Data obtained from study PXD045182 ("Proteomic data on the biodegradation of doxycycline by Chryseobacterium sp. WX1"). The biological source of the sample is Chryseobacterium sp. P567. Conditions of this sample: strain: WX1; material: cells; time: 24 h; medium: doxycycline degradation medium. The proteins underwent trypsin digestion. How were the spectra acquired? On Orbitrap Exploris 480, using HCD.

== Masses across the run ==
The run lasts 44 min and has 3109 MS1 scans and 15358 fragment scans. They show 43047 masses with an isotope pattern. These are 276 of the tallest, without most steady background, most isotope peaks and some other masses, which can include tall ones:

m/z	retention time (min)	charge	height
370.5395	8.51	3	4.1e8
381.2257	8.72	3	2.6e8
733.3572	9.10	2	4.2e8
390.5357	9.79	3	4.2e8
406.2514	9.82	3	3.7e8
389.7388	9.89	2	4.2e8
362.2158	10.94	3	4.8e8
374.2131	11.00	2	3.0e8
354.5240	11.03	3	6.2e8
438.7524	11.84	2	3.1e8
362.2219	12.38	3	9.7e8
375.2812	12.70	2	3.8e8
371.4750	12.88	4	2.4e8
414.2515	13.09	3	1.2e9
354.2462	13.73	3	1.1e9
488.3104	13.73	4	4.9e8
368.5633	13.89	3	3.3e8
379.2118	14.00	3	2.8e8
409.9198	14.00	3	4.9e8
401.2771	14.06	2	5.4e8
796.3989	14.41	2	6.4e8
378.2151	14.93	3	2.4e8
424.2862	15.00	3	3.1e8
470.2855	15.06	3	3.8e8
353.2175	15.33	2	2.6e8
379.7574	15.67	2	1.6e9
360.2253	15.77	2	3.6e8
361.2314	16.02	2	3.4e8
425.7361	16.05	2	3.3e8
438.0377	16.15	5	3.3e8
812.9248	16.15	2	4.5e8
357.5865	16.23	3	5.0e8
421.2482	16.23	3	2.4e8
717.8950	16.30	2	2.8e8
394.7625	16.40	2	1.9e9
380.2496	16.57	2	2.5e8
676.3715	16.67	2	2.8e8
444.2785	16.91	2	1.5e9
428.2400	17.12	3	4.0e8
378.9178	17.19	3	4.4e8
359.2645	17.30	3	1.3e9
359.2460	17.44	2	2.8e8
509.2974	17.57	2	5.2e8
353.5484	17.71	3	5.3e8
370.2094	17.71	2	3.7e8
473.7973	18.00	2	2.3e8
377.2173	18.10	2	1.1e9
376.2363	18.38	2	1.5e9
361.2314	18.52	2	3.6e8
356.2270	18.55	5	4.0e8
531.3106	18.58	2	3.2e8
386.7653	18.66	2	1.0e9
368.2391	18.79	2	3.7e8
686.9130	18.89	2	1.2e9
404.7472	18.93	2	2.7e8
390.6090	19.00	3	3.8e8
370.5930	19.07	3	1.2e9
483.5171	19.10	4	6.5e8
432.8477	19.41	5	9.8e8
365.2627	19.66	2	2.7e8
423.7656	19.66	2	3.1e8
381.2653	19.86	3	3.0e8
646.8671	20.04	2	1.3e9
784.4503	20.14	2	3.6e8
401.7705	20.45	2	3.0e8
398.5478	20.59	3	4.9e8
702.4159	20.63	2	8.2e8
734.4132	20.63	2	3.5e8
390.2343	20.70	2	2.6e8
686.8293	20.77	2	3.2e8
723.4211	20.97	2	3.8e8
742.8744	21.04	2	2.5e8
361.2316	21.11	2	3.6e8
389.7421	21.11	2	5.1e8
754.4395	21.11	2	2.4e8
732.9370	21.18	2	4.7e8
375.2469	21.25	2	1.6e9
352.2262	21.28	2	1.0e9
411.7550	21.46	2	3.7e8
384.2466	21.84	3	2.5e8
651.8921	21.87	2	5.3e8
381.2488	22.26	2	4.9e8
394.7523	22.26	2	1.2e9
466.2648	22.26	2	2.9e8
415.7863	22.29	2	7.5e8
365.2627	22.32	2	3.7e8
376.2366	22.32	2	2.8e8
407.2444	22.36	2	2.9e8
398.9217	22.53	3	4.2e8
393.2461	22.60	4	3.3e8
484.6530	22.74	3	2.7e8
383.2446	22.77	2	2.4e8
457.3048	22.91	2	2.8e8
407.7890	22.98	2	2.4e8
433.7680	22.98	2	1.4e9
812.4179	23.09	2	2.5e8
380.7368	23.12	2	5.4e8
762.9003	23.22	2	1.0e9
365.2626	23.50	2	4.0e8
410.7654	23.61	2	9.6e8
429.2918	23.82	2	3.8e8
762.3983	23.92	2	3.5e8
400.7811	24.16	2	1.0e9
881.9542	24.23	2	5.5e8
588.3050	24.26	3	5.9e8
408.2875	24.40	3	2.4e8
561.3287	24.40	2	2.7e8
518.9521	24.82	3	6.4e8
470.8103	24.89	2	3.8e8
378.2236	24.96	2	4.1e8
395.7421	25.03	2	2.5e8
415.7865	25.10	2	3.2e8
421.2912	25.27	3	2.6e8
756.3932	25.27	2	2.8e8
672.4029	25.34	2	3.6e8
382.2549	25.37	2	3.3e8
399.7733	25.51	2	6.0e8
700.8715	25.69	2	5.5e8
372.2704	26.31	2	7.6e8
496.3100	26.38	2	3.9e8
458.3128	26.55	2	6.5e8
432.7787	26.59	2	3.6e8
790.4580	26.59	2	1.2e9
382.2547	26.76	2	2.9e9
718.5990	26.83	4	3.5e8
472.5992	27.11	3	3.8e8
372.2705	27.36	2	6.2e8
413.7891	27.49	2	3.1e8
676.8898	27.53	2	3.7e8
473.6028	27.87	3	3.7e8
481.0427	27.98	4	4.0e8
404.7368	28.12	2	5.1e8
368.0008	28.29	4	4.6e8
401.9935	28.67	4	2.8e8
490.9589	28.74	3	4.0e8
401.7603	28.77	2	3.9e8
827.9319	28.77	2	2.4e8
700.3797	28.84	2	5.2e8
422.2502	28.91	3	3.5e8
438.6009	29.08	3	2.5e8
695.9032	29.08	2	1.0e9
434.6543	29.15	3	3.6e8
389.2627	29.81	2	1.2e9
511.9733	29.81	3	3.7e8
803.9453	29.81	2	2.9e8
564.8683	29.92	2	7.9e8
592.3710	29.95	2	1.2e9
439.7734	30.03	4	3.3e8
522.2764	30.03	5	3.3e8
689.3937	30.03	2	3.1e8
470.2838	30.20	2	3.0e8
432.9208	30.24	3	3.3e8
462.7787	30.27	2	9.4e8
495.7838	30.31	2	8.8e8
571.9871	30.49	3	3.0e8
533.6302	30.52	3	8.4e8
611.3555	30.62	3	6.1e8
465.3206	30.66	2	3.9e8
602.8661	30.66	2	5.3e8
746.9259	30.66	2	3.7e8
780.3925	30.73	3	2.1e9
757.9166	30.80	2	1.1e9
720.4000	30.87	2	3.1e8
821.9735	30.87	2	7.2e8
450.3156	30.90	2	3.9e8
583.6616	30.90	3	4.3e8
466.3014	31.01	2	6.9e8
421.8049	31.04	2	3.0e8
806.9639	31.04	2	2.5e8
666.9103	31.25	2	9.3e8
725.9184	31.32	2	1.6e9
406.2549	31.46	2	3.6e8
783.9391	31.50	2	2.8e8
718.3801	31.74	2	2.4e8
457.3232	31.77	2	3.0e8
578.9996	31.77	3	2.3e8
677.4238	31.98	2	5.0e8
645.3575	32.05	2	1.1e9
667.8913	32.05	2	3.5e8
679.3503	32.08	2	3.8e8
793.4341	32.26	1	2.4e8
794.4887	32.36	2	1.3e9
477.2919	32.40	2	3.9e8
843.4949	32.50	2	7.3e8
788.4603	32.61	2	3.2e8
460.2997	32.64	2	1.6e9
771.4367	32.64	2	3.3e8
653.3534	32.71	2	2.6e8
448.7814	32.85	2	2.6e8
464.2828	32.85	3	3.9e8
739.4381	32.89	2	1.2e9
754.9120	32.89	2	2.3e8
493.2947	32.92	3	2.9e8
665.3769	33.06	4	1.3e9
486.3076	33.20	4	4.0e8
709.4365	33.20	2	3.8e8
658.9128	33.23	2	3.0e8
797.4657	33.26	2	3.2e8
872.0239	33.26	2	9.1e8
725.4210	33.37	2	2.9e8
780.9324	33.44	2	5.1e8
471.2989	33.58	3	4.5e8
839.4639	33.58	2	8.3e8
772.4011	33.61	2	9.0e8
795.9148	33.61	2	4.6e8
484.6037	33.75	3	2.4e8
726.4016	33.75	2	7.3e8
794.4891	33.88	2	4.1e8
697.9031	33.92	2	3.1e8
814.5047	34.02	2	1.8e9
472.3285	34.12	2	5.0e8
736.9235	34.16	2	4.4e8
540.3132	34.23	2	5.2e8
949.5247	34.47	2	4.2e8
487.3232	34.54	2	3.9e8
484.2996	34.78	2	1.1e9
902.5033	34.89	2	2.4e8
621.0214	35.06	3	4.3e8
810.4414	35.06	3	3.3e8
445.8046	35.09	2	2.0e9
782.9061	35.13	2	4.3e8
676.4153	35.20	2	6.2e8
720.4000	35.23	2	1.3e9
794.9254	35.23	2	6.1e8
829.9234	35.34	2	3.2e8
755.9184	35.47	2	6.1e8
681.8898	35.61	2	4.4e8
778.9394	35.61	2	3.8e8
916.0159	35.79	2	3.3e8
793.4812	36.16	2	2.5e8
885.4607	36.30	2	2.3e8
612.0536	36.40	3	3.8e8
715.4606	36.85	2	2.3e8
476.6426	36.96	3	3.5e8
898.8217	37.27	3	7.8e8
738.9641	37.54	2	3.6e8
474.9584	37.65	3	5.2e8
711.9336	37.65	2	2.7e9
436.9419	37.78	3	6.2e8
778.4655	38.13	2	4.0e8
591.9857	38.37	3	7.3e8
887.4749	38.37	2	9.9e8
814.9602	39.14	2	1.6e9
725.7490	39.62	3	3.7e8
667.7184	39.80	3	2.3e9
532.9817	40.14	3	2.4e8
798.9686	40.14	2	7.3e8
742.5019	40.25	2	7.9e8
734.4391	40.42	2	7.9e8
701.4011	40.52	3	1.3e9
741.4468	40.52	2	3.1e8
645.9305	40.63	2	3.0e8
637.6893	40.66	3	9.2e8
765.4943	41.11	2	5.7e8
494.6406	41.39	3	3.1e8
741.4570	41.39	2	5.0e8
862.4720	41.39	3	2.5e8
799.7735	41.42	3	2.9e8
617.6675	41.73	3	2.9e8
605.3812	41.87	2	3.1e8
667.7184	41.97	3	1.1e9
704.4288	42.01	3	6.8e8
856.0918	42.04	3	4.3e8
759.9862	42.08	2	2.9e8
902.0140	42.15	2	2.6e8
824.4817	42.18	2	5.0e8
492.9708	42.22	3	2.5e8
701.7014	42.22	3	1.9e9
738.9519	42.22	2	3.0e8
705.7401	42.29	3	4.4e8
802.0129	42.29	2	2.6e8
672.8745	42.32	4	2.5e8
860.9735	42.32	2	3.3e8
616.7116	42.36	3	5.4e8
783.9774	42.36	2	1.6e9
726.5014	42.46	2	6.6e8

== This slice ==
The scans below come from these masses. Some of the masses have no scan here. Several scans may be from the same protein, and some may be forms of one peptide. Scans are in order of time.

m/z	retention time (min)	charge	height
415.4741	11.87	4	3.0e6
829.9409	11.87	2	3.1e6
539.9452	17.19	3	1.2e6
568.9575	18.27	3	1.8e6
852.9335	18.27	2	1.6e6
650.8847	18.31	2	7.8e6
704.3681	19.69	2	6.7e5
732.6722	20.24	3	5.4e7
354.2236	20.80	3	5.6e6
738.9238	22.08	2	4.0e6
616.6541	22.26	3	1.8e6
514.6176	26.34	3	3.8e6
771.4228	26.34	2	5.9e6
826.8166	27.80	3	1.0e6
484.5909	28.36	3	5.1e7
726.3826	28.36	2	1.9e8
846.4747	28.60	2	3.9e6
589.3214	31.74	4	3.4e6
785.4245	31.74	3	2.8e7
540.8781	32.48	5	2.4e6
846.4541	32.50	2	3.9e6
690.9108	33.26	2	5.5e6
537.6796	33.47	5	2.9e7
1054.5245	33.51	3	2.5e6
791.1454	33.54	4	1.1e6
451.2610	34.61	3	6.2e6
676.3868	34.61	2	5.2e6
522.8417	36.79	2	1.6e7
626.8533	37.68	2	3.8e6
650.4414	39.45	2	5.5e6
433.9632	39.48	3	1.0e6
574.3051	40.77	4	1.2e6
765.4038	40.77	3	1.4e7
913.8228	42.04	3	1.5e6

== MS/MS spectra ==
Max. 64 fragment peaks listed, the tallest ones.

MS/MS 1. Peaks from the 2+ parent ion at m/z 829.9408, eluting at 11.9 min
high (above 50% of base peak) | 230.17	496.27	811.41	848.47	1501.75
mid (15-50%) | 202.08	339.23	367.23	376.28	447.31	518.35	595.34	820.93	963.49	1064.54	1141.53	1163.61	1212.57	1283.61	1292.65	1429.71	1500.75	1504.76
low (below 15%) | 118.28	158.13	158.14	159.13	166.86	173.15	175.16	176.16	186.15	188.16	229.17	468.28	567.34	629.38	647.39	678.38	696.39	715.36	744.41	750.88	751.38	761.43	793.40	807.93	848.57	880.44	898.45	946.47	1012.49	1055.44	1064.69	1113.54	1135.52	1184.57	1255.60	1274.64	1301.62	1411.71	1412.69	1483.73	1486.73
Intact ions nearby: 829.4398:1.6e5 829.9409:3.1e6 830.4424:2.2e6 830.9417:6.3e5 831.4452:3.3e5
Peak annotations: 376.28 = y1; 447.31 = y2; 518.35 = y3; 647.39 = y4; 761.43 = y5; 848.47 = y6; 963.49 = y7; 1064.54 = y8; 1163.61 = y9; 1292.65 = y10; 367.23 = b1; 496.27 = b2; 595.34 = b3; 696.39 = b4; 811.41 = b5; 898.45 = b6; 1012.49 = b7; 1141.53 = b8; 1212.57 = b9; 1283.61 = b10; 629.38 = y4-H2O; 744.41 = y5-NH3; 946.47 = y7-NH3; 1274.64 = y10-H2O; 678.38 = b4-H2O; 793.40 = b5-H2O; 880.44 = b6-H2O; 339.23 = a1; 468.28 = a2; 567.34 = a3; 1113.54 = a8; 1184.57 = a9; 1255.60 = a10; 820.93 = parent-H2O²⁺; 230.17 = tag ion
Best hit: [TMT6plex]-HEVTDSNEAAK[TMT6plex]
ID confidence: 99%

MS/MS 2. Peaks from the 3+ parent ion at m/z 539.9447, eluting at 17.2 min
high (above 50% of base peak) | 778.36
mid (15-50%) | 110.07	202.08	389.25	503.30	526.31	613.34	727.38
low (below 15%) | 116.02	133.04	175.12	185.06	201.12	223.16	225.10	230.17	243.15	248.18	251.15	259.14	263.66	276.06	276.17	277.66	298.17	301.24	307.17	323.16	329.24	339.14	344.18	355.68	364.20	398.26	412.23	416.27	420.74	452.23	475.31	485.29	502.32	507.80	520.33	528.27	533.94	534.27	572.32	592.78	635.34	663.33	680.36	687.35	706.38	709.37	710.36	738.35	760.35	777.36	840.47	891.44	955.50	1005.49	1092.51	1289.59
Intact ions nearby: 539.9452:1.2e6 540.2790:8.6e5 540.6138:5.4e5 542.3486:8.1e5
Peak annotations: 175.12 = y1; 276.17 = y2; 389.25 = y3; 526.31 = y4; 263.66 = y4²⁺; 613.34 = y5; 307.17 = y5²⁺; 727.38 = y6; 364.20 = y6²⁺; 840.47 = y7; 420.74 = y7²⁺; 955.50 = y8; 1289.59 = y11; 329.24 = b1; 416.27 = b2; 503.30 = b3; 663.33 = b4; 778.36 = b5; 891.44 = b6; 1005.49 = b7; 1092.51 = b8; 259.14 = y2-NH3; 298.17 = y5-H2O²⁺; 709.37 = y6-H2O; 710.36 = y6-NH3; 355.68 = y6-NH3²⁺; 412.23 = y7-NH3²⁺; 592.78 = y10-H2O²⁺; 398.26 = b2-H2O; 485.29 = b3-H2O; 760.35 = b5-H2O; 301.24 = a1; 475.31 = a3; 635.34 = a4; 533.94 = parent-H2O³⁺; 534.27 = parent-NH3³⁺; 223.16 = internal HI-CO; 225.10 = internal SH; 251.15 = internal HI; 276.06 = internal C[Carbamidomethyl]D; 339.14 = internal NSH; 452.23 = internal INSH; 110.07 = immonium H; 133.04 = immonium C(cam); 230.17 = tag ion
Best hit: [TMT6plex]-VSSC[Carbamidomethyl]DINSHITR
ID confidence: 99%

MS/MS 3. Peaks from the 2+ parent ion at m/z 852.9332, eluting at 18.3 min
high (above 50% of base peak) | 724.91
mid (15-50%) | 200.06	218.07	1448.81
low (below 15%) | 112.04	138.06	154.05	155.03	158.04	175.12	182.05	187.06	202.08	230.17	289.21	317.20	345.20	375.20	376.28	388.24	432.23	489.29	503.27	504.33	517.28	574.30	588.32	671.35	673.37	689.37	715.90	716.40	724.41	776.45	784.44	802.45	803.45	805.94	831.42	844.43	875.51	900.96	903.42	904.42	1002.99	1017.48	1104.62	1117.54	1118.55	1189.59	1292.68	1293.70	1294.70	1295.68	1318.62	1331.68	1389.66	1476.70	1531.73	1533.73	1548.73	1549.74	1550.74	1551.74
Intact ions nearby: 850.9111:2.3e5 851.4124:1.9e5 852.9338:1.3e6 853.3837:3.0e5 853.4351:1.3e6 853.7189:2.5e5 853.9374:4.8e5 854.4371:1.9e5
Peak annotations: 175.12 = y1; 375.20 = y3; 903.42 = y9; 1117.54 = y11; 317.20 = b1; 388.24 = b2; 517.28 = b3; 588.32 = b4; 689.37 = b5; 802.45 = b6; 671.35 = b5-H2O; 784.44 = b6-H2O; 289.21 = a1; 489.29 = a3; 230.17 = tag ion; 803.45 = b6 13C
Best hit: [TMT6plex]-SAEATIPASASDAER
ID confidence: 99%

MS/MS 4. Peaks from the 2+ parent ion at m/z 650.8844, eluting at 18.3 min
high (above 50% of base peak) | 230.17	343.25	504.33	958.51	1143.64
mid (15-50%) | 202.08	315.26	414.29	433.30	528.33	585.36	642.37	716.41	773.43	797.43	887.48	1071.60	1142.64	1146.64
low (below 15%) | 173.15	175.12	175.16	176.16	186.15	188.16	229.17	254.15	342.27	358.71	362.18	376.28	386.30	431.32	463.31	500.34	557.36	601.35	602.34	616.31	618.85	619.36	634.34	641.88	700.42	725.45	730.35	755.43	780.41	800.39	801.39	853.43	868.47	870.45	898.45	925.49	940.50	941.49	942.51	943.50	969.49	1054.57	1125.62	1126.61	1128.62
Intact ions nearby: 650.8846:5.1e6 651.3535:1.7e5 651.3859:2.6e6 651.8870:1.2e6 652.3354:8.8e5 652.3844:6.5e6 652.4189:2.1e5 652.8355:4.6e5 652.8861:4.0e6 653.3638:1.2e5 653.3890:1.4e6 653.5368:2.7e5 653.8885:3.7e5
Peak annotations: 376.28 = y1; 433.30 = y2; 504.33 = y3; 619.36 = y4; 716.41 = y5; 358.71 = y5²⁺; 773.43 = y6; 887.48 = y7; 958.51 = y8; 343.25 = b1; 414.29 = b2; 528.33 = b3; 585.36 = b4; 797.43 = b6; 868.47 = b7; 925.49 = b8; 601.35 = y4-H2O; 602.34 = y4-NH3; 755.43 = y6-H2O; 870.45 = y7-NH3; 940.50 = y8-H2O; 941.49 = y8-NH3; 780.41 = b6-NH3; 315.26 = a1; 386.30 = a2; 500.34 = a3; 557.36 = a4; 641.88 = parent-H2O²⁺; 642.37 = parent-NH3²⁺; 230.17 = tag ion
Best hit: [TMT6plex]-IANGPDAGK[TMT6plex]
ID confidence: 99%

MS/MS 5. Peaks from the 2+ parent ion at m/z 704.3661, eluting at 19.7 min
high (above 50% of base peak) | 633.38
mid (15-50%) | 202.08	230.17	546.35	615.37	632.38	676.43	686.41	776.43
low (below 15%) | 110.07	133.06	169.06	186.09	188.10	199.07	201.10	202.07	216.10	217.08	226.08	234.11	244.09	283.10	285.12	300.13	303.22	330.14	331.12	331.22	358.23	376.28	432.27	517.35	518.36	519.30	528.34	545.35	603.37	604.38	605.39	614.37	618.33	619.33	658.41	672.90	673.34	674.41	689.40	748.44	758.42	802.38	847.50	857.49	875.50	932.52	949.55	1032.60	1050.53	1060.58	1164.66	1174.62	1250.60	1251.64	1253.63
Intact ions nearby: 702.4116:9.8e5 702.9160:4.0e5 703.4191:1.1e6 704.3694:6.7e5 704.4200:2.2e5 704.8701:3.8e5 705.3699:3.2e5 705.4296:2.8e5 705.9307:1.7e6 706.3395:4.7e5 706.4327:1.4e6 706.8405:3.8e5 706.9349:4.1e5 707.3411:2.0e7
Peak annotations: 133.06 = y1; 234.11 = y2; 331.22 = b1; 432.27 = b2; 519.30 = b3; 632.38 = b4; 689.40 = b5; 776.43 = b6; 875.50 = b7; 932.52 = b8; 1060.58 = b9; 1174.62 = b10; 216.10 = y2-H2O; 217.08 = y2-NH3; 330.14 = y3-H2O; 331.12 = y3-NH3; 614.37 = b4-H2O; 758.42 = b6-H2O; 857.49 = b7-H2O; 303.22 = a1; 604.38 = a4; 748.44 = a6; 847.50 = a7; 300.13 = internal GQN; 230.17 = tag ion
Best hit: [TMT6plex]-TTSLGSVGQNTN
ID confidence: 99%

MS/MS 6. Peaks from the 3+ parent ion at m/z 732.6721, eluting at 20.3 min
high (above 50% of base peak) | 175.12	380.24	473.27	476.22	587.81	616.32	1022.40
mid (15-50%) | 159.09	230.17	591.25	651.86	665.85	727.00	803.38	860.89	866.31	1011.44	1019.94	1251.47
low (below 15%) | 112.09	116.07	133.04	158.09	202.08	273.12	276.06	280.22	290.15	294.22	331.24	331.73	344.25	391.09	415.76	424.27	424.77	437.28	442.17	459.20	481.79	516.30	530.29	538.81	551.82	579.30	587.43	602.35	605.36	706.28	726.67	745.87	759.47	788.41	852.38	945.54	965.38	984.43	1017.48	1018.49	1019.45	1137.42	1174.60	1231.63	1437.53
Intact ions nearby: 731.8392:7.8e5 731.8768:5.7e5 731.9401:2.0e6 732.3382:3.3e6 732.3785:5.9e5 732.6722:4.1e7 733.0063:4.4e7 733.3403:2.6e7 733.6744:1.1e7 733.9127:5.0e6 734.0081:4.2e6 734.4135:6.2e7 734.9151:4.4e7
Peak annotations: 175.12 = y1; 290.15 = y2; 476.22 = y3; 591.25 = y4; 706.28 = y5; 866.31 = y6; 965.38 = y7; 1022.40 = y8; 1137.42 = y9; 1251.47 = y10; 1437.53 = y12; 587.43 = b1; 294.22 = b1²⁺; 759.47 = b3; 380.24 = b3²⁺; 415.76 = b4²⁺; 945.54 = b5; 473.27 = b5²⁺; 530.29 = b6²⁺; 1174.60 = b7; 587.81 = b7²⁺; 1231.63 = b8; 616.32 = b8²⁺; 665.85 = b9²⁺; 745.87 = b10²⁺; 803.38 = b11²⁺; 860.89 = b12²⁺; 1011.44 = b14²⁺; 158.09 = y1-NH3; 273.12 = y2-NH3; 459.20 = y3-NH3; 579.30 = b7-NH3²⁺; 852.38 = b12-NH3²⁺; 726.67 = parent-H2O³⁺; 727.00 = parent-NH3³⁺; 276.06 = internal C[Carbamidomethyl]D; 391.09 = internal C[Carbamidomethyl]DD; 112.09 = immonium R-NH3; 133.04 = immonium C(cam); 159.09 = immonium W; 230.17 = tag ion
Best hit: [TMT6plex]-K[TMT6plex]GDADNDGVC[Carbamidomethyl]DDWDR
ID confidence: 99%

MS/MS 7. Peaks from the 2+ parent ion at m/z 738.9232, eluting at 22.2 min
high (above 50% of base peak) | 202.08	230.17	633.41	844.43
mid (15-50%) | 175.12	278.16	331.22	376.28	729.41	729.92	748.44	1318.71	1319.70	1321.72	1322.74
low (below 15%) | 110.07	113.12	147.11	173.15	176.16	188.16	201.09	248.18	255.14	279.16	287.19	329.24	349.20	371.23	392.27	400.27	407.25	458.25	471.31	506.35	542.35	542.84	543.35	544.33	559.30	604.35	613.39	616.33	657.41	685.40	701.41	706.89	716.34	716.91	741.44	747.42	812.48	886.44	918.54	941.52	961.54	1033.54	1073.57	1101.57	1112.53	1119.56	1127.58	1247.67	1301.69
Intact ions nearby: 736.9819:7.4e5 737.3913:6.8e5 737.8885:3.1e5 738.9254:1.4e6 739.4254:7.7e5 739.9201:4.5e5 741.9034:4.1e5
Peak annotations: 376.28 = y1; 633.41 = y4; 748.44 = y5; 918.54 = y7; 287.19 = b1; 458.25 = b4; 559.30 = b5; 616.33 = b6; 729.41 = b7; 844.43 = b8; 1101.57 = b11; 1073.57 = a11; 729.92 = parent-H2O²⁺; 230.17 = tag ion
Best hit: [TMT6plex]-GGGGTGLN[Deamidated]GSIK[TMT6plex]
ID confidence: 99%

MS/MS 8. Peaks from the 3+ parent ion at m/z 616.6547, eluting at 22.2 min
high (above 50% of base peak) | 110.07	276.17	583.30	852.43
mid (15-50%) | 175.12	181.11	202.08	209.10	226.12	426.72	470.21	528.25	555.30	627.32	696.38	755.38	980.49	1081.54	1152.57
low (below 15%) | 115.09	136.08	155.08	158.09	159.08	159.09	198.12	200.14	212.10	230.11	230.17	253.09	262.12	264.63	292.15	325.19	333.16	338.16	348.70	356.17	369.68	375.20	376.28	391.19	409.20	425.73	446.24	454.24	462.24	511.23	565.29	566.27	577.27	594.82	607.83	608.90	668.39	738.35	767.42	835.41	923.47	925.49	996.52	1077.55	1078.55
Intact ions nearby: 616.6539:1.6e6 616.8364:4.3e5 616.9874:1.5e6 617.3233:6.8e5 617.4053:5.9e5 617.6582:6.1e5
Peak annotations: 175.12 = y1; 276.17 = y2; 391.19 = y3; 528.25 = y4; 264.63 = y4²⁺; 627.32 = y5; 755.38 = y6; 852.43 = y7; 426.72 = y7²⁺; 923.47 = y8; 462.24 = y8²⁺; 980.49 = y9; 1081.54 = y10; 1152.57 = y11; 209.10 = b2; 356.17 = b3; 470.21 = b4; 583.30 = b5; 292.15 = b5²⁺; 696.38 = b6; 348.70 = b6²⁺; 767.42 = b7; 925.49 = b9; 996.52 = b10; 158.09 = y1-NH3; 511.23 = y4-NH3; 738.35 = y6-NH3; 369.68 = y6-NH3²⁺; 835.41 = y7-NH3; 338.16 = b3-H2O; 565.29 = b5-H2O; 566.27 = b5-NH3; 425.73 = b8-H2O²⁺; 454.24 = b9-H2O²⁺; 181.11 = a2; 555.30 = a5; 668.39 = a6; 159.08 = internal TG; 198.12 = internal PQ-CO; 212.10 = internal ATG-H2O; 226.12 = internal PQ; 230.11 = internal ATG; 253.09 = internal HD; 262.12 = internal FN; 325.19 = internal PQV; 333.16 = internal AFN; 375.20 = internal FNL; 446.24 = internal AFNL; 577.27 = internal PQVHD; 110.07 = immonium H
Best hit: HAFNLIATGAPQVHDTR
ID confidence: 99%

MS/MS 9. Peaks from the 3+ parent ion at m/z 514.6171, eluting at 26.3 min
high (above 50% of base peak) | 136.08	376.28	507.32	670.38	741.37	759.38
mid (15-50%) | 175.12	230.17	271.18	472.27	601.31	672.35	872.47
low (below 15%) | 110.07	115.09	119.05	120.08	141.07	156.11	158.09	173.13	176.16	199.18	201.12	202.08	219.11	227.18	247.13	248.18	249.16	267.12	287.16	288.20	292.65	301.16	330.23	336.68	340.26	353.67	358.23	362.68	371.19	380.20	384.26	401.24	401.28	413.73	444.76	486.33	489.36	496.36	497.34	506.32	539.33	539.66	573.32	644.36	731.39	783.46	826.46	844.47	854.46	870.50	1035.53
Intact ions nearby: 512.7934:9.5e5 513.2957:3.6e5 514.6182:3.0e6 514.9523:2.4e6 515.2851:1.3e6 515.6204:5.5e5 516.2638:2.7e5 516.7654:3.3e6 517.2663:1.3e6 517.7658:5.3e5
Peak annotations: 376.28 = y1; 507.32 = y2; 670.38 = y3; 783.46 = y4; 870.50 = y5; 358.23 = b1; 472.27 = b2; 601.31 = b3; 672.35 = b4; 759.38 = b5; 872.47 = b6; 1035.53 = b7; 741.37 = b5-H2O; 854.46 = b6-H2O; 330.23 = a1; 573.32 = a3; 644.36 = a4; 731.39 = a5; 844.47 = a6; 173.13 = internal SL-CO; 201.12 = internal SL; 136.08 = immonium Y; 230.17 = tag ion
Best hit: [TMT6plex]-QNEASLYMK[TMT6plex]
ID confidence: 99%

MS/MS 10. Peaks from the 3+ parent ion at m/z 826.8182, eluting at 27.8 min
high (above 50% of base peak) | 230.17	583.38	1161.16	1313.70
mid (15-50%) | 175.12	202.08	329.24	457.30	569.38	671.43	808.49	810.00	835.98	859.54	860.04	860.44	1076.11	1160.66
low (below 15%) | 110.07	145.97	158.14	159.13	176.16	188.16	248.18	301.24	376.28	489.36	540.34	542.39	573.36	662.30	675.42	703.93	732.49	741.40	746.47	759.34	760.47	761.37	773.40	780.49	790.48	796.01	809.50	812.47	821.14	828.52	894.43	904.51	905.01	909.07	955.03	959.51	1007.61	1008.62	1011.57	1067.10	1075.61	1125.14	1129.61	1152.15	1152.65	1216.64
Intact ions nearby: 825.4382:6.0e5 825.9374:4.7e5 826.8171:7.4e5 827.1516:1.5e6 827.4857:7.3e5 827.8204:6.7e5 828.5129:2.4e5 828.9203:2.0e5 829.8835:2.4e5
Peak annotations: 175.12 = y1; 662.30 = y5; 761.37 = y6; 860.44 = y7; 959.51 = y8; 1129.61 = y10; 1216.64 = y11; 1313.70 = y12; 835.98 = y13²⁺; 904.51 = y14²⁺; 955.03 = y15²⁺; 1011.57 = y16²⁺; 1075.61 = y17²⁺; 329.24 = b1; 457.30 = b2; 671.43 = b4; 808.49 = b5; 583.38 = b6²⁺; 675.42 = b8²⁺; 703.93 = b9²⁺; 760.47 = b10²⁺; 810.00 = b11²⁺; 859.54 = b12²⁺; 909.07 = b13²⁺; 1067.10 = y17-NH3²⁺; 790.48 = b5-H2O; 301.24 = a1; 542.39 = a3; 780.49 = a5; 821.14 = parent-NH3³⁺; 110.07 = immonium H; 230.17 = tag ion; 860.04 = b12²⁺ 13C; 905.01 = y14²⁺ 13C; 1076.11 = y17²⁺ 13C
Best hit: [TMT6plex]-VQLTHK[TMT6plex]PSGLVVVC[Carbamidomethyl]QQAR
ID confidence: 99%

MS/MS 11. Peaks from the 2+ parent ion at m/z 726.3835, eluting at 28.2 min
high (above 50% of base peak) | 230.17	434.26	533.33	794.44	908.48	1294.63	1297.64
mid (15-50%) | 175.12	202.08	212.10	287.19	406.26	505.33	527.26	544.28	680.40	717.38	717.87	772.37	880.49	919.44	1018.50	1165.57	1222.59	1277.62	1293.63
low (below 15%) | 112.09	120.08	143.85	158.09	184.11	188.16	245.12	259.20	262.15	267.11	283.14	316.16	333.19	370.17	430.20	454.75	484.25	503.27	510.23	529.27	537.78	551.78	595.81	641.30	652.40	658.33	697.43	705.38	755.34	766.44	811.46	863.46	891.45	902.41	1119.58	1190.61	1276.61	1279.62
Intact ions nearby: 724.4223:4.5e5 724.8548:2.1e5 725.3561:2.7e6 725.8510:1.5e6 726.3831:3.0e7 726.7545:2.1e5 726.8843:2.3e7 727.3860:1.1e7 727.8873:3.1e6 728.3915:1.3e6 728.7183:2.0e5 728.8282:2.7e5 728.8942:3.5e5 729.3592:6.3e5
Peak annotations: 175.12 = y1; 262.15 = y2; 333.19 = y3; 544.28 = y5; 658.33 = y6; 772.37 = y7; 919.44 = y8; 1018.50 = y9; 1165.57 = y10; 287.19 = b1; 434.26 = b2; 533.33 = b3; 680.40 = b4; 794.44 = b5; 908.48 = b6; 1119.58 = b8; 1190.61 = b9; 158.09 = y1-NH3; 245.12 = y2-NH3; 316.16 = y3-NH3; 430.20 = y4-NH3; 527.26 = y5-NH3; 641.30 = y6-NH3; 755.34 = y7-NH3; 902.41 = y8-NH3; 891.45 = b6-NH3; 259.20 = a1; 406.26 = a2; 505.33 = a3; 652.40 = a4; 766.44 = a5; 880.49 = a6; 717.38 = parent-H2O²⁺; 717.87 = parent-NH3²⁺; 184.11 = internal NP-CO; 212.10 = internal NP; 283.14 = internal PNA; 370.17 = internal PNAS; 112.09 = immonium R-NH3; 120.08 = immonium F; 230.17 = tag ion
Best hit: [TMT6plex]-GFVFNNPNASR
ID confidence: 99%

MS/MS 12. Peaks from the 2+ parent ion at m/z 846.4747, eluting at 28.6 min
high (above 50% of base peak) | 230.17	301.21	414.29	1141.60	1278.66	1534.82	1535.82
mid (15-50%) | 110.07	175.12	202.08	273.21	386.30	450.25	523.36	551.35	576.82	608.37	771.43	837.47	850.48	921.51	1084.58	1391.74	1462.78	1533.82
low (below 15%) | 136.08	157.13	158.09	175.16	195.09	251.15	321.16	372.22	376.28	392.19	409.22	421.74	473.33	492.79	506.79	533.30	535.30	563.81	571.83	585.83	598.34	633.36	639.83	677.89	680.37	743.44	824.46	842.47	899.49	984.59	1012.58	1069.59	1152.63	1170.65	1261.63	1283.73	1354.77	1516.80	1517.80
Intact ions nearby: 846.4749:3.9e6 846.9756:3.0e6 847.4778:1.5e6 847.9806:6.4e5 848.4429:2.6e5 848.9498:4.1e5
Peak annotations: 175.12 = y1; 409.22 = y3; 680.37 = y6; 850.48 = y8; 921.51 = y9; 1084.58 = y10; 1141.60 = y11; 1278.66 = y12; 639.83 = y12²⁺; 1391.74 = y13; 301.21 = b1; 414.29 = b2; 551.35 = b3; 608.37 = b4; 771.43 = b5; 842.47 = b6; 899.49 = b7; 450.25 = b7²⁺; 1012.58 = b8; 506.79 = b8²⁺; 1069.59 = b9; 535.30 = b9²⁺; 1170.65 = b10; 585.83 = b10²⁺; 1283.73 = b11; 1354.77 = b12; 677.89 = b12²⁺; 158.09 = y1-NH3; 321.16 = y2-NH3; 392.19 = y3-NH3; 1261.63 = y12-NH3; 824.46 = b6-H2O; 1152.63 = b10-H2O; 576.82 = b10-H2O²⁺; 633.36 = b11-H2O²⁺; 273.21 = a1; 386.30 = a2; 523.36 = a3; 743.44 = a5; 984.59 = a8; 837.47 = parent-H2O²⁺; 195.09 = internal HG; 251.15 = internal LH; 110.07 = immonium H; 136.08 = immonium Y; 230.17 = tag ion
Best hit: [TMT6plex]-ALHGYAGIGTIAYR
ID confidence: 65%
Alternative assignments: [TMT6plex]-ALHGYAGIGTLAYR (prob. 30%)
I/L variants: identical fragment masses.

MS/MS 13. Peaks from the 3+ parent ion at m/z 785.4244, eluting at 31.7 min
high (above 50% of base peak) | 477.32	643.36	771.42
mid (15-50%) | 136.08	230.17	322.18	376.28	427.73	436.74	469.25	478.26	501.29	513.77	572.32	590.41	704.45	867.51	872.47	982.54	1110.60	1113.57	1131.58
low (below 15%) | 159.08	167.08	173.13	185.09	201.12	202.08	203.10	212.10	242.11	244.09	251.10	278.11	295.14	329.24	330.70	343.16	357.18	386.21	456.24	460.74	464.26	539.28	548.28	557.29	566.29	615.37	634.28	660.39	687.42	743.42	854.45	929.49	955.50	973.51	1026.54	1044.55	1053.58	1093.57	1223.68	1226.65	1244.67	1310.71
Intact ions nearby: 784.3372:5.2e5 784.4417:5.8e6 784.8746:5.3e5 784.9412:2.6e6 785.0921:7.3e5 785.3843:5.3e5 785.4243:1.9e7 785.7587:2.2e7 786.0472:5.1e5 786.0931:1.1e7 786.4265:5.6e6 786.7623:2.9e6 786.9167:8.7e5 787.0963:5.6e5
Peak annotations: 376.28 = y1; 477.32 = y2; 590.41 = y3; 704.45 = y4; 867.51 = y5; 982.54 = y6; 1053.58 = y7; 1110.60 = y8; 1223.68 = y9; 1310.71 = y10; 329.24 = b1; 501.29 = b3; 572.32 = b4; 643.36 = b5; 771.42 = b6; 872.47 = b7; 973.51 = b8; 1044.55 = b9; 1131.58 = b10; 1244.67 = b11; 687.42 = y4-NH3; 1093.57 = y8-NH3; 854.45 = b7-H2O; 955.50 = b8-H2O; 1026.54 = b9-H2O; 1113.57 = b10-H2O; 1226.65 = b11-H2O; 615.37 = a5; 743.42 = a6; 159.08 = internal AS; 173.13 = internal SI-CO; 185.09 = internal TT-H2O; 201.12 = internal SI; 203.10 = internal TT; 244.09 = internal GDA; 278.11 = internal YN; 357.18 = internal IGAD; 136.08 = immonium Y; 230.17 = tag ion
Best hit: [TMT6plex]-VGDAAQTTASIGADYNITK[TMT6plex]
ID confidence: 99%

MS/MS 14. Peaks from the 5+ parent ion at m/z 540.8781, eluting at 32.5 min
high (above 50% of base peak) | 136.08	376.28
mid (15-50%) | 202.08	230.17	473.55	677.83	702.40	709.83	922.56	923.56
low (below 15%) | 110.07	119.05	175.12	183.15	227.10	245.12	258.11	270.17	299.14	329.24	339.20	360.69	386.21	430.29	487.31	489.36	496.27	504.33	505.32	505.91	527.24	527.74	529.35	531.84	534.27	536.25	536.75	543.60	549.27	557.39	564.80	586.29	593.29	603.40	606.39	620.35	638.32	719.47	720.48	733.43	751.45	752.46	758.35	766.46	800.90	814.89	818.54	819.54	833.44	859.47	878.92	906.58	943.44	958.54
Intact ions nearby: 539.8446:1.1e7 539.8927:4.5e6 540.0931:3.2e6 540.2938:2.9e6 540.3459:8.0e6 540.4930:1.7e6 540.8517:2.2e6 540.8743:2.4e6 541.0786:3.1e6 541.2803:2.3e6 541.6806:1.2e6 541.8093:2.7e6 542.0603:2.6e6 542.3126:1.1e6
Peak annotations: 376.28 = y1; 270.17 = y2²⁺; 702.40 = y3; 496.27 = b2; 360.69 = b4²⁺; 833.44 = b5; 709.83 = b9²⁺; 473.55 = b9³⁺; 758.35 = b10²⁺; 505.91 = b10³⁺; 814.89 = b11²⁺; 543.60 = b11³⁺; 878.92 = b12²⁺; 586.29 = b12³⁺; 943.44 = b13²⁺; 258.11 = internal QE; 339.20 = internal PLQ; 110.07 = immonium H; 136.08 = immonium Y; 230.17 = tag ion
Best hit: [TMT6plex]-HESHLM[Oxidation]WHDPLQEIYYK[TMT6plex]
ID confidence: 99%

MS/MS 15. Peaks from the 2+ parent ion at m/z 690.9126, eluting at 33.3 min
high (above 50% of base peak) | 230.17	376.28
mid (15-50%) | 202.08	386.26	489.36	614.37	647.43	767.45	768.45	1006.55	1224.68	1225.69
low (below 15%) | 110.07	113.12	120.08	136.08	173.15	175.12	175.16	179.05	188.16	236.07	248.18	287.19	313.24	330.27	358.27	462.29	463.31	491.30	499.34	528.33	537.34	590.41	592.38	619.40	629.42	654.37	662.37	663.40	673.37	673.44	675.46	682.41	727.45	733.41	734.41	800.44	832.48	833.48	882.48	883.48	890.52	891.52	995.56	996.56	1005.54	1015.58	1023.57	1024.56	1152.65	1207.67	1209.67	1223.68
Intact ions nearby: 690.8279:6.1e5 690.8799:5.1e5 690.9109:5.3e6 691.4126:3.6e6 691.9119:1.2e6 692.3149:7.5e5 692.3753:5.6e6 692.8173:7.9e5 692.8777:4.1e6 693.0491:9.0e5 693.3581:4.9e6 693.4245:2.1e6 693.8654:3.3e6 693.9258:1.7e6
Peak annotations: 376.28 = y1; 491.30 = y2; 654.37 = y3; 767.45 = y4; 882.48 = y5; 995.56 = y6; 287.19 = b1; 386.26 = b2; 499.34 = b3; 614.37 = b4; 727.45 = b5; 890.52 = b6; 1005.54 = b7; 358.27 = a2; 136.08 = immonium Y; 230.17 = tag ion
Best hit: [TMT6plex]-GVIDLYDK[TMT6plex]
ID confidence: 99%

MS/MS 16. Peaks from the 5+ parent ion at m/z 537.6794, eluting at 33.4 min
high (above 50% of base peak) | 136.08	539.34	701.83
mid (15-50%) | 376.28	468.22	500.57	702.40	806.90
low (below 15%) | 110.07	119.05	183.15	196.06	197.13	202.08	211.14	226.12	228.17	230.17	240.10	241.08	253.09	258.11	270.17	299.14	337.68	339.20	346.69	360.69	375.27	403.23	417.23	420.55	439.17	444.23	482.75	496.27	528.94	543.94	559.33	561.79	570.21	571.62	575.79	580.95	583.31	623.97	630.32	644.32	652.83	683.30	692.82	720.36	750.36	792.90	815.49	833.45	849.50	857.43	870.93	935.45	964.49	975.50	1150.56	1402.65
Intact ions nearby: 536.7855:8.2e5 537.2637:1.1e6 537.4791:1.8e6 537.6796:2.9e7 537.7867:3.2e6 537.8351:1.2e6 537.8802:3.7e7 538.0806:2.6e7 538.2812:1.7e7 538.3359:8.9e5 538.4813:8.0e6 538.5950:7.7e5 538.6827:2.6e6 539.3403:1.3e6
Relative to scan 14, this peptide measures about 15.99 Da lighter. Shared peaks include that scan's b2, b4²⁺, b5, y1, y2²⁺ and y3. Moved by the same mass, divided by the ion's charge: that scan's b9²⁺ to 701.83, b9³⁺ to 468.22, b10²⁺ to 750.36, b10³⁺ to 500.57, b11²⁺ to 806.90.
Peak annotations: 376.28 = y1; 539.34 = y2; 270.17 = y2²⁺; 702.40 = y3; 815.49 = y4; 496.27 = b2; 583.31 = b3; 720.36 = b4; 360.69 = b4²⁺; 833.45 = b5; 417.23 = b5²⁺; 964.49 = b6; 482.75 = b6²⁺; 1150.56 = b7; 575.79 = b7²⁺; 644.32 = b8²⁺; 1402.65 = b9; 701.83 = b9²⁺; 468.22 = b9³⁺; 750.36 = b10²⁺; 500.57 = b10³⁺; 806.90 = b11²⁺; 870.93 = b12²⁺; 580.95 = b12³⁺; 935.45 = b13²⁺; 623.97 = b13³⁺; 692.82 = b9-H2O²⁺; 183.15 = internal PL-CO; 211.14 = internal PL; 240.10 = internal QE-H2O; 253.09 = internal HD; 258.11 = internal QE; 339.20 = internal PLQ; 439.17 = internal WHD; 570.21 = internal MWHD; 110.07 = immonium H; 136.08 = immonium Y; 230.17 = tag ion
Best hit: [TMT6plex]-HESHLMWHDPLQEIYYK[TMT6plex]
ID confidence: 99%

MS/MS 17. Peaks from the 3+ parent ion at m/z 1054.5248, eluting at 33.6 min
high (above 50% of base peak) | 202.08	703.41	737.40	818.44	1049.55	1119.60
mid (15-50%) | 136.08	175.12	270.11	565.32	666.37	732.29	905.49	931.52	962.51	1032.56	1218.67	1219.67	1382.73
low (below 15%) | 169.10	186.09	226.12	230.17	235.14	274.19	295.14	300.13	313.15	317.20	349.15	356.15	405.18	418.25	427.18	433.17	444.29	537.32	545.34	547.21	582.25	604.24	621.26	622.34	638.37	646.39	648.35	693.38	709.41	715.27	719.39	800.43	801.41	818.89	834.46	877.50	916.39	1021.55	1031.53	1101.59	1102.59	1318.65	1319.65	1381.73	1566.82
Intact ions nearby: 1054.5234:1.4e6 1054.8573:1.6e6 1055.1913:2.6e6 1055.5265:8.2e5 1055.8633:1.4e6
Peak annotations: 175.12 = y1; 274.19 = y2; 444.29 = y4; 545.34 = y5; 646.39 = y6; 703.41 = y7; 818.44 = y8; 931.52 = y9; 1032.56 = y10; 1119.60 = y11; 1218.67 = y12; 1381.73 = y13; 1566.82 = y15; 317.20 = b1; 418.25 = b2; 565.32 = b3; 666.37 = b4; 737.40 = b5; 834.46 = b6; 905.49 = b7; 962.51 = b8; 1049.55 = b9; 1318.65 = b12; 800.43 = y8-H2O; 801.41 = y8-NH3; 1101.59 = y11-H2O; 648.35 = b4-H2O; 719.39 = b5-H2O; 1031.53 = b9-H2O; 537.32 = a3; 638.37 = a4; 709.41 = a5; 877.50 = a7; 1021.55 = a9; 169.10 = internal AP; 186.09 = internal GQ; 226.12 = internal PAG; 270.11 = internal PGD; 300.13 = internal NGQ; 313.15 = internal PAGS; 349.15 = internal GQY; 433.17 = internal PGDY; 547.21 = internal PGDYN; 604.24 = internal PGDYNG; 136.08 = immonium Y; 230.17 = tag ion; 1102.59 = y11-H2O 13C; 1219.67 = y12 13C; 1319.65 = b12 13C; 1382.73 = y13 13C
Best hit: [TMT6plex]-STFTAPAGSPGDYNGQYVSTLN[Deamidated]GTTGIVR
ID confidence: 99%

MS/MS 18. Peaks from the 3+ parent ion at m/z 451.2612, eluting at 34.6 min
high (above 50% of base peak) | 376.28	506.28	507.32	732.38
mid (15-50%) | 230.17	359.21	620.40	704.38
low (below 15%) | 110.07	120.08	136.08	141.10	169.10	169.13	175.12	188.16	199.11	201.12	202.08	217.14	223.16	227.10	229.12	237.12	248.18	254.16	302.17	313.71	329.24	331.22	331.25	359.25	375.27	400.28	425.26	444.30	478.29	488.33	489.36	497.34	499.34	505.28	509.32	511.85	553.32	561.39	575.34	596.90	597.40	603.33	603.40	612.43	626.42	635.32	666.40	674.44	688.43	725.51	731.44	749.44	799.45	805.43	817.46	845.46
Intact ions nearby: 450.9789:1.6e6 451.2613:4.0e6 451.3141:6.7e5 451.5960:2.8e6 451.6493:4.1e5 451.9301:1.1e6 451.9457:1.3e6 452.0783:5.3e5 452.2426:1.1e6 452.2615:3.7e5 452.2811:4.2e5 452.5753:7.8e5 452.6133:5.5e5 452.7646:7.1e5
Peak annotations: 376.28 = y1; 507.32 = y2; 254.16 = y2²⁺; 620.40 = y3; 749.44 = y4; 359.21 = b1; 506.28 = b2; 603.33 = b3; 732.38 = b4; 845.46 = b5; 359.25 = y1-NH3; 331.22 = a1; 478.29 = a2; 575.34 = a3; 704.38 = a4; 817.46 = a5; 199.11 = internal PE-CO; 227.10 = internal PE; 120.08 = immonium F; 230.17 = tag ion
Best hit: [TMT6plex]-EFPEIMK[TMT6plex]
ID confidence: 90%

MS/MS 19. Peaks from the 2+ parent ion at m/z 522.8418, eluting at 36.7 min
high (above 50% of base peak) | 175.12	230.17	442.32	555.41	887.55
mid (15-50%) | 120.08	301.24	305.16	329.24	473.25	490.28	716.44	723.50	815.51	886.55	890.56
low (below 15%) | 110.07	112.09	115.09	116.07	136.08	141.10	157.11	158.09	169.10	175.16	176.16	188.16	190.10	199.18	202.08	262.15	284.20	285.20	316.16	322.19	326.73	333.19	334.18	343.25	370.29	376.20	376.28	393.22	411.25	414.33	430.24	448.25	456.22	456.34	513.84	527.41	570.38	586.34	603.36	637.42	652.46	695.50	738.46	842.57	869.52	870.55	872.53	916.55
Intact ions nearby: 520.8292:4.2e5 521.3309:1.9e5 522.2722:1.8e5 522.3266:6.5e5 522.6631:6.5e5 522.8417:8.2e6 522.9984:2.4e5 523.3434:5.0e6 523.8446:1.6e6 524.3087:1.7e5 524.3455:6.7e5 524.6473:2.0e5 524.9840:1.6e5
Peak annotations: 175.12 = y1; 322.19 = y2; 393.22 = y3; 490.28 = y4; 603.36 = y5; 716.44 = y6; 329.24 = b1; 442.32 = b2; 555.41 = b3; 652.46 = b4; 723.50 = b5; 157.11 = y1-H2O; 158.09 = y1-NH3; 305.16 = y2-NH3; 376.20 = y3-NH3; 473.25 = y4-NH3; 586.34 = y5-NH3; 301.24 = a1; 414.33 = a2; 527.41 = a3; 695.50 = a5; 513.84 = parent-H2O²⁺; 141.10 = internal PA-CO; 169.10 = internal PA; 316.16 = internal PAF; 112.09 = immonium R-NH3; 120.08 = immonium F; 230.17 = tag ion
Best hit: [TMT6plex]-VLIPAFR
ID confidence: 99%

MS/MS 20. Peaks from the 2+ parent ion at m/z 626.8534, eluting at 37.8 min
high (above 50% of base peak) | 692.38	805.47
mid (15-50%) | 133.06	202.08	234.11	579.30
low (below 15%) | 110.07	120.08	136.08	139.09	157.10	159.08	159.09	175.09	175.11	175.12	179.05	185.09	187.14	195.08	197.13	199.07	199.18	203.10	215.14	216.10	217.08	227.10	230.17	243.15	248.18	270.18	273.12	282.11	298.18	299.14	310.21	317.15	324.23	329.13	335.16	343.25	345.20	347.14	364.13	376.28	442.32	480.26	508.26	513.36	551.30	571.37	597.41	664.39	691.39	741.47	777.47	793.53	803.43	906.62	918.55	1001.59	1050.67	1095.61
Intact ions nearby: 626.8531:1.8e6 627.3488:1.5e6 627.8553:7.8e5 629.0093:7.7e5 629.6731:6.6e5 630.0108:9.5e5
Peak annotations: 133.06 = y1; 234.11 = y2; 335.16 = y3; 345.20 = b1; 508.26 = b2; 579.30 = b3; 692.38 = b4; 805.47 = b5; 918.55 = b6; 216.10 = y2-H2O; 217.08 = y2-NH3; 317.15 = y3-H2O; 1001.59 = b7-H2O; 480.26 = a2; 551.30 = a3; 664.39 = a4; 777.47 = a5; 175.11 = internal TT-CO; 185.09 = internal TT-H2O; 187.14 = internal LT-CO; 197.13 = internal LT-H2O; 203.10 = internal TT; 215.14 = internal LT; 136.08 = immonium Y; 230.17 = tag ion
Best hit: [TMT6plex]-DYALILTTN
ID confidence: 99%

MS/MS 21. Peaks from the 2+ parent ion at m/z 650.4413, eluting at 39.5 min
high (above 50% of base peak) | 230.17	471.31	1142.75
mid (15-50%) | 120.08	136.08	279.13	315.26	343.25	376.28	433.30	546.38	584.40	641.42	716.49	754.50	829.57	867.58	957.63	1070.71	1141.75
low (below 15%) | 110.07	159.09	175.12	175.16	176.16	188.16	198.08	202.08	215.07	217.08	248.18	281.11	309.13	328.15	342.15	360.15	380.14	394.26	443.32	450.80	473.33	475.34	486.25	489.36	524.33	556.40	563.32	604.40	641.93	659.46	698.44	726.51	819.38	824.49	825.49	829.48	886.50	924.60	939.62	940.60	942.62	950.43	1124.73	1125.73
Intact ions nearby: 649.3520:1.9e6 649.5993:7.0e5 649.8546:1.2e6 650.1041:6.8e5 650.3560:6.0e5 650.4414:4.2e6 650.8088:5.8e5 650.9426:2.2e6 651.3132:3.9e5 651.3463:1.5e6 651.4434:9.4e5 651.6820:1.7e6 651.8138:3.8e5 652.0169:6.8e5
Peak annotations: 376.28 = y1; 433.30 = y2; 546.38 = y3; 659.46 = y4; 716.49 = y5; 829.57 = y6; 957.63 = y7; 343.25 = b1; 471.31 = b2; 584.40 = b3; 641.42 = b4; 754.50 = b5; 867.58 = b6; 924.60 = b7; 940.60 = y7-NH3; 315.26 = a1; 443.32 = a2; 556.40 = a3; 726.51 = a5; 641.93 = parent-NH3²⁺; 230.17 = tag ion
Best hit: [TMT6plex]-IQLGLLGK[TMT6plex]
ID confidence: 95%

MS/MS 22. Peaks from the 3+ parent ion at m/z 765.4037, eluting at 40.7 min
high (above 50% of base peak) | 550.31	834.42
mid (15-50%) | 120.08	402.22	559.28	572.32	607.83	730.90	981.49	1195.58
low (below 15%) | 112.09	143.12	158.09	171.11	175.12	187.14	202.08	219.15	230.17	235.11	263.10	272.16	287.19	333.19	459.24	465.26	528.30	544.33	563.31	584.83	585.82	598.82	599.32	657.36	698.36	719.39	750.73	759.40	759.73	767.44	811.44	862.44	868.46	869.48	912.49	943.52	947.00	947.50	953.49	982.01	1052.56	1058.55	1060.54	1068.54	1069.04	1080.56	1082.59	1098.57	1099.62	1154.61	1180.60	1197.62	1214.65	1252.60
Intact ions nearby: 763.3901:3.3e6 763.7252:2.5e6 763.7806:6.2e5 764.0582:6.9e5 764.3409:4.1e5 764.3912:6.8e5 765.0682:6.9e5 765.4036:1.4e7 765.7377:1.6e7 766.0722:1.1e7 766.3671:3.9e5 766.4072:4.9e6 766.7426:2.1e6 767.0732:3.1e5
Peak annotations: 175.12 = y1; 333.19 = y3; 559.28 = y5; 465.26 = y8²⁺; 1099.62 = y10; 550.31 = y10²⁺; 1214.65 = y11; 607.83 = y11²⁺; 657.36 = y12²⁺; 730.90 = y13²⁺; 947.00 = y17²⁺; 287.19 = b1; 402.22 = b2; 459.24 = b3; 572.32 = b4; 719.39 = b5; 834.42 = b6; 981.49 = b7; 1080.56 = b8; 1195.58 = b9; 1252.60 = b10; 868.46 = b14²⁺; 1060.54 = b18²⁺; 158.09 = y1-NH3; 698.36 = y6-NH3; 811.44 = y7-NH3; 912.49 = y8-NH3; 1082.59 = y10-NH3; 1197.62 = y11-NH3; 598.82 = y11-H2O²⁺; 599.32 = y11-NH3²⁺; 544.33 = a4; 953.49 = a7; 1052.56 = a8; 759.40 = parent-H2O³⁺; 759.73 = parent-NH3³⁺; 143.12 = internal GI-CO; 171.11 = internal GI; 235.11 = internal FD-CO; 263.10 = internal FD; 272.16 = internal GIT; 112.09 = immonium R-NH3; 120.08 = immonium F; 230.17 = tag ion; 947.50 = y17²⁺ 13C
Best hit: [TMT6plex]-GDGIFDFVN[Deamidated]GITIRPETGR
ID confidence: 99%

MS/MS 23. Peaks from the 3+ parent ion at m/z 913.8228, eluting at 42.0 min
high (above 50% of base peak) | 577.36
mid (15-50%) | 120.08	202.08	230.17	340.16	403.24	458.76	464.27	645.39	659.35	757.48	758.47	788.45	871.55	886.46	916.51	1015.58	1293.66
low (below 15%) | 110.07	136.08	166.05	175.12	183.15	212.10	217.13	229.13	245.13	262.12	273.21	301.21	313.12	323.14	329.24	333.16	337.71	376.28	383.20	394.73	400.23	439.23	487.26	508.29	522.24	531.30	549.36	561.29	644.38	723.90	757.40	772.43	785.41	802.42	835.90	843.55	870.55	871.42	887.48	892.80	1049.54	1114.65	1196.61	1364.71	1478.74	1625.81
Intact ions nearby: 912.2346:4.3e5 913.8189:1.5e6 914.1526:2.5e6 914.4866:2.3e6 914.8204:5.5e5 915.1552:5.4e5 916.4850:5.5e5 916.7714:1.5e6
Peak annotations: 175.12 = y1; 400.23 = y3; 487.26 = y4; 659.35 = y6; 772.43 = y7; 1049.54 = y9; 1196.61 = y10; 1293.66 = y11; 1364.71 = y12; 1478.74 = y13; 1625.81 = y14; 301.21 = b1; 464.27 = b2; 577.36 = b3; 788.45 = b5; 916.51 = b6; 1015.58 = b7; 1114.65 = b8; 383.20 = y3-NH3; 273.21 = a1; 549.36 = a3; 212.10 = internal PN; 217.13 = internal PF-CO; 245.13 = internal PF; 262.12 = internal FN; 333.16 = internal FNA; 340.16 = internal PNQ; 439.23 = internal PNQV; 522.24 = internal PFYN; 120.08 = immonium F; 136.08 = immonium Y; 230.17 = tag ion
Best hit: [TMT6plex]-AYIPNQVVFNAPFYNITASPQR
ID confidence: 99%

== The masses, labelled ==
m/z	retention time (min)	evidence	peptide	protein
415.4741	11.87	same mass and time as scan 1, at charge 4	[TMT6plex]-HEVTDSNEAAK[TMT6plex]	prfA
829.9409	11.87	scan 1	[TMT6plex]-HEVTDSNEAAK[TMT6plex]	prfA
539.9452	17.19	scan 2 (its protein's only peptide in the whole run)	[TMT6plex]-VSSC[Carbamidomethyl]DINSHITR	T9SS type A sorting domain-containing protein (A0A411DSD5) (rests on one peptide)
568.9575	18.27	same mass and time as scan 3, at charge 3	[TMT6plex]-SAEATIPASASDAER	OmpA family protein (A0A411DK54)
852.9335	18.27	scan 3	[TMT6plex]-SAEATIPASASDAER	OmpA family protein (A0A411DK54)
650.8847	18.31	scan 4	[TMT6plex]-IANGPDAGK[TMT6plex]	TonB-dependent receptor (A0A411DTJ3)
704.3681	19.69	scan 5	[TMT6plex]-TTSLGSVGQNTN	sprA
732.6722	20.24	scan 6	[TMT6plex]-K[TMT6plex]GDADNDGVC[Carbamidomethyl]DDWDR	OmpA family protein (A0A411DK54)
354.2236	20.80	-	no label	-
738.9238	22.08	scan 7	[TMT6plex]-GGGGTGLN[Deamidated]GSIK[TMT6plex]	TonB-dependent receptor (A0A411DTJ3)
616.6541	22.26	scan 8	HAFNLIATGAPQVHDTR	TonB-dependent receptor (A0A411DTJ3)
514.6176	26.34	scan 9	[TMT6plex]-QNEASLYMK[TMT6plex]	sprA
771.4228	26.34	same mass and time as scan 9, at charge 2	[TMT6plex]-QNEASLYMK[TMT6plex]	sprA
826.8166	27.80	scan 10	[TMT6plex]-VQLTHK[TMT6plex]PSGLVVVC[Carbamidomethyl]QQAR	prfA
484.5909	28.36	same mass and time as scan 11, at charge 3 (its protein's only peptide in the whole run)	[TMT6plex]-GFVFNNPNASR	Iron-sulfur cluster assembly accessory protein (A0A1Z3W6M3) (rests on one peptide)
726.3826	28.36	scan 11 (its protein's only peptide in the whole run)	[TMT6plex]-GFVFNNPNASR	Iron-sulfur cluster assembly accessory protein (A0A1Z3W6M3) (rests on one peptide)
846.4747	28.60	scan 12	[TMT6plex]-ALHGYAGIGTIAYR (I or L uncertain)	OmpA family protein (A0A411DK54)
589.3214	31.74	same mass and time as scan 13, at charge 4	[TMT6plex]-VGDAAQTTASIGADYNITK[TMT6plex]	TonB-dependent receptor (A0A411DTJ3)
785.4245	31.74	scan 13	[TMT6plex]-VGDAAQTTASIGADYNITK[TMT6plex]	TonB-dependent receptor (A0A411DTJ3)
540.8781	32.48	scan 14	[TMT6plex]-HESHLM[Oxidation]WHDPLQEIYYK[TMT6plex]	a variant or close relative of OmpA family protein (A0A411DK54)
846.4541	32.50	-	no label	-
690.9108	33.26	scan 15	[TMT6plex]-GVIDLYDK[TMT6plex]	OmpA family protein (A0A411DK54)
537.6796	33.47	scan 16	[TMT6plex]-HESHLMWHDPLQEIYYK[TMT6plex]	a variant or close relative of OmpA family protein (A0A411DK54)
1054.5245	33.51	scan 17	[TMT6plex]-STFTAPAGSPGDYNGQYVSTLN[Deamidated]GTTGIVR	TonB-dependent receptor (A0A411DTJ3)
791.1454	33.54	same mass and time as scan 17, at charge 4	[TMT6plex]-STFTAPAGSPGDYNGQYVSTLN[Deamidated]GTTGIVR	TonB-dependent receptor (A0A411DTJ3)
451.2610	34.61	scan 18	[TMT6plex]-EFPEIMK[TMT6plex]	TonB-dependent receptor (A0A411DTJ3)
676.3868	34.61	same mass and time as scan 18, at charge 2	[TMT6plex]-EFPEIMK[TMT6plex]	TonB-dependent receptor (A0A411DTJ3)
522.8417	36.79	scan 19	[TMT6plex]-VLIPAFR	sprA
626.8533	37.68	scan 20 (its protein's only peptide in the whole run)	[TMT6plex]-DYALILTTN	GH3 auxin-responsive promoter family protein (A0A411DR66) (rests on one peptide)
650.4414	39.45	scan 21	[TMT6plex]-IQLGLLGK[TMT6plex]	sprA
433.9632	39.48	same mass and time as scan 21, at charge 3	[TMT6plex]-IQLGLLGK[TMT6plex]	sprA
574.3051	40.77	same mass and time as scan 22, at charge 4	[TMT6plex]-GDGIFDFVN[Deamidated]GITIRPETGR	sprA
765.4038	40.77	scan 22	[TMT6plex]-GDGIFDFVN[Deamidated]GITIRPETGR	sprA
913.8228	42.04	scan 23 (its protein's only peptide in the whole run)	[TMT6plex]-AYIPNQVVFNAPFYNITASPQR	Mechanosensitive ion channel family protein (A0A411DKF2) (rests on one peptide)

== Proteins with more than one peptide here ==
- Scans 1 and 10: 2 peptides of Peptide chain release factor 1 (prfA, A0A411DP41, Chryseobacterium indologenes). These scans cover residues 149-159 and 245-262 of its 361 residues.
- Scans 3, 6, 12, 14, 15 and 16: 5 peptides of OmpA family protein (EU348_05920, A0A411DK54, Chryseobacterium indologenes) or of its close relatives.
- Scans 4, 7, 8, 13, 17 and 18: 6 peptides of TonB-dependent receptor (EU348_22185, A0A411DTJ3, Chryseobacterium indologenes). These scans cover residues 75-81, 238-254, 325-336, 381-409, 723-741 and 827-835 of its 869 residues.
- Scans 5, 9, 19, 21 and 22: 5 peptides of Cell surface protein SprA (sprA, A0A411DU86, Chryseobacterium indologenes). These scans cover residues 157-164, 556-574, 1278-1286, 1811-1822 and 2077-2083 of its 2347 residues.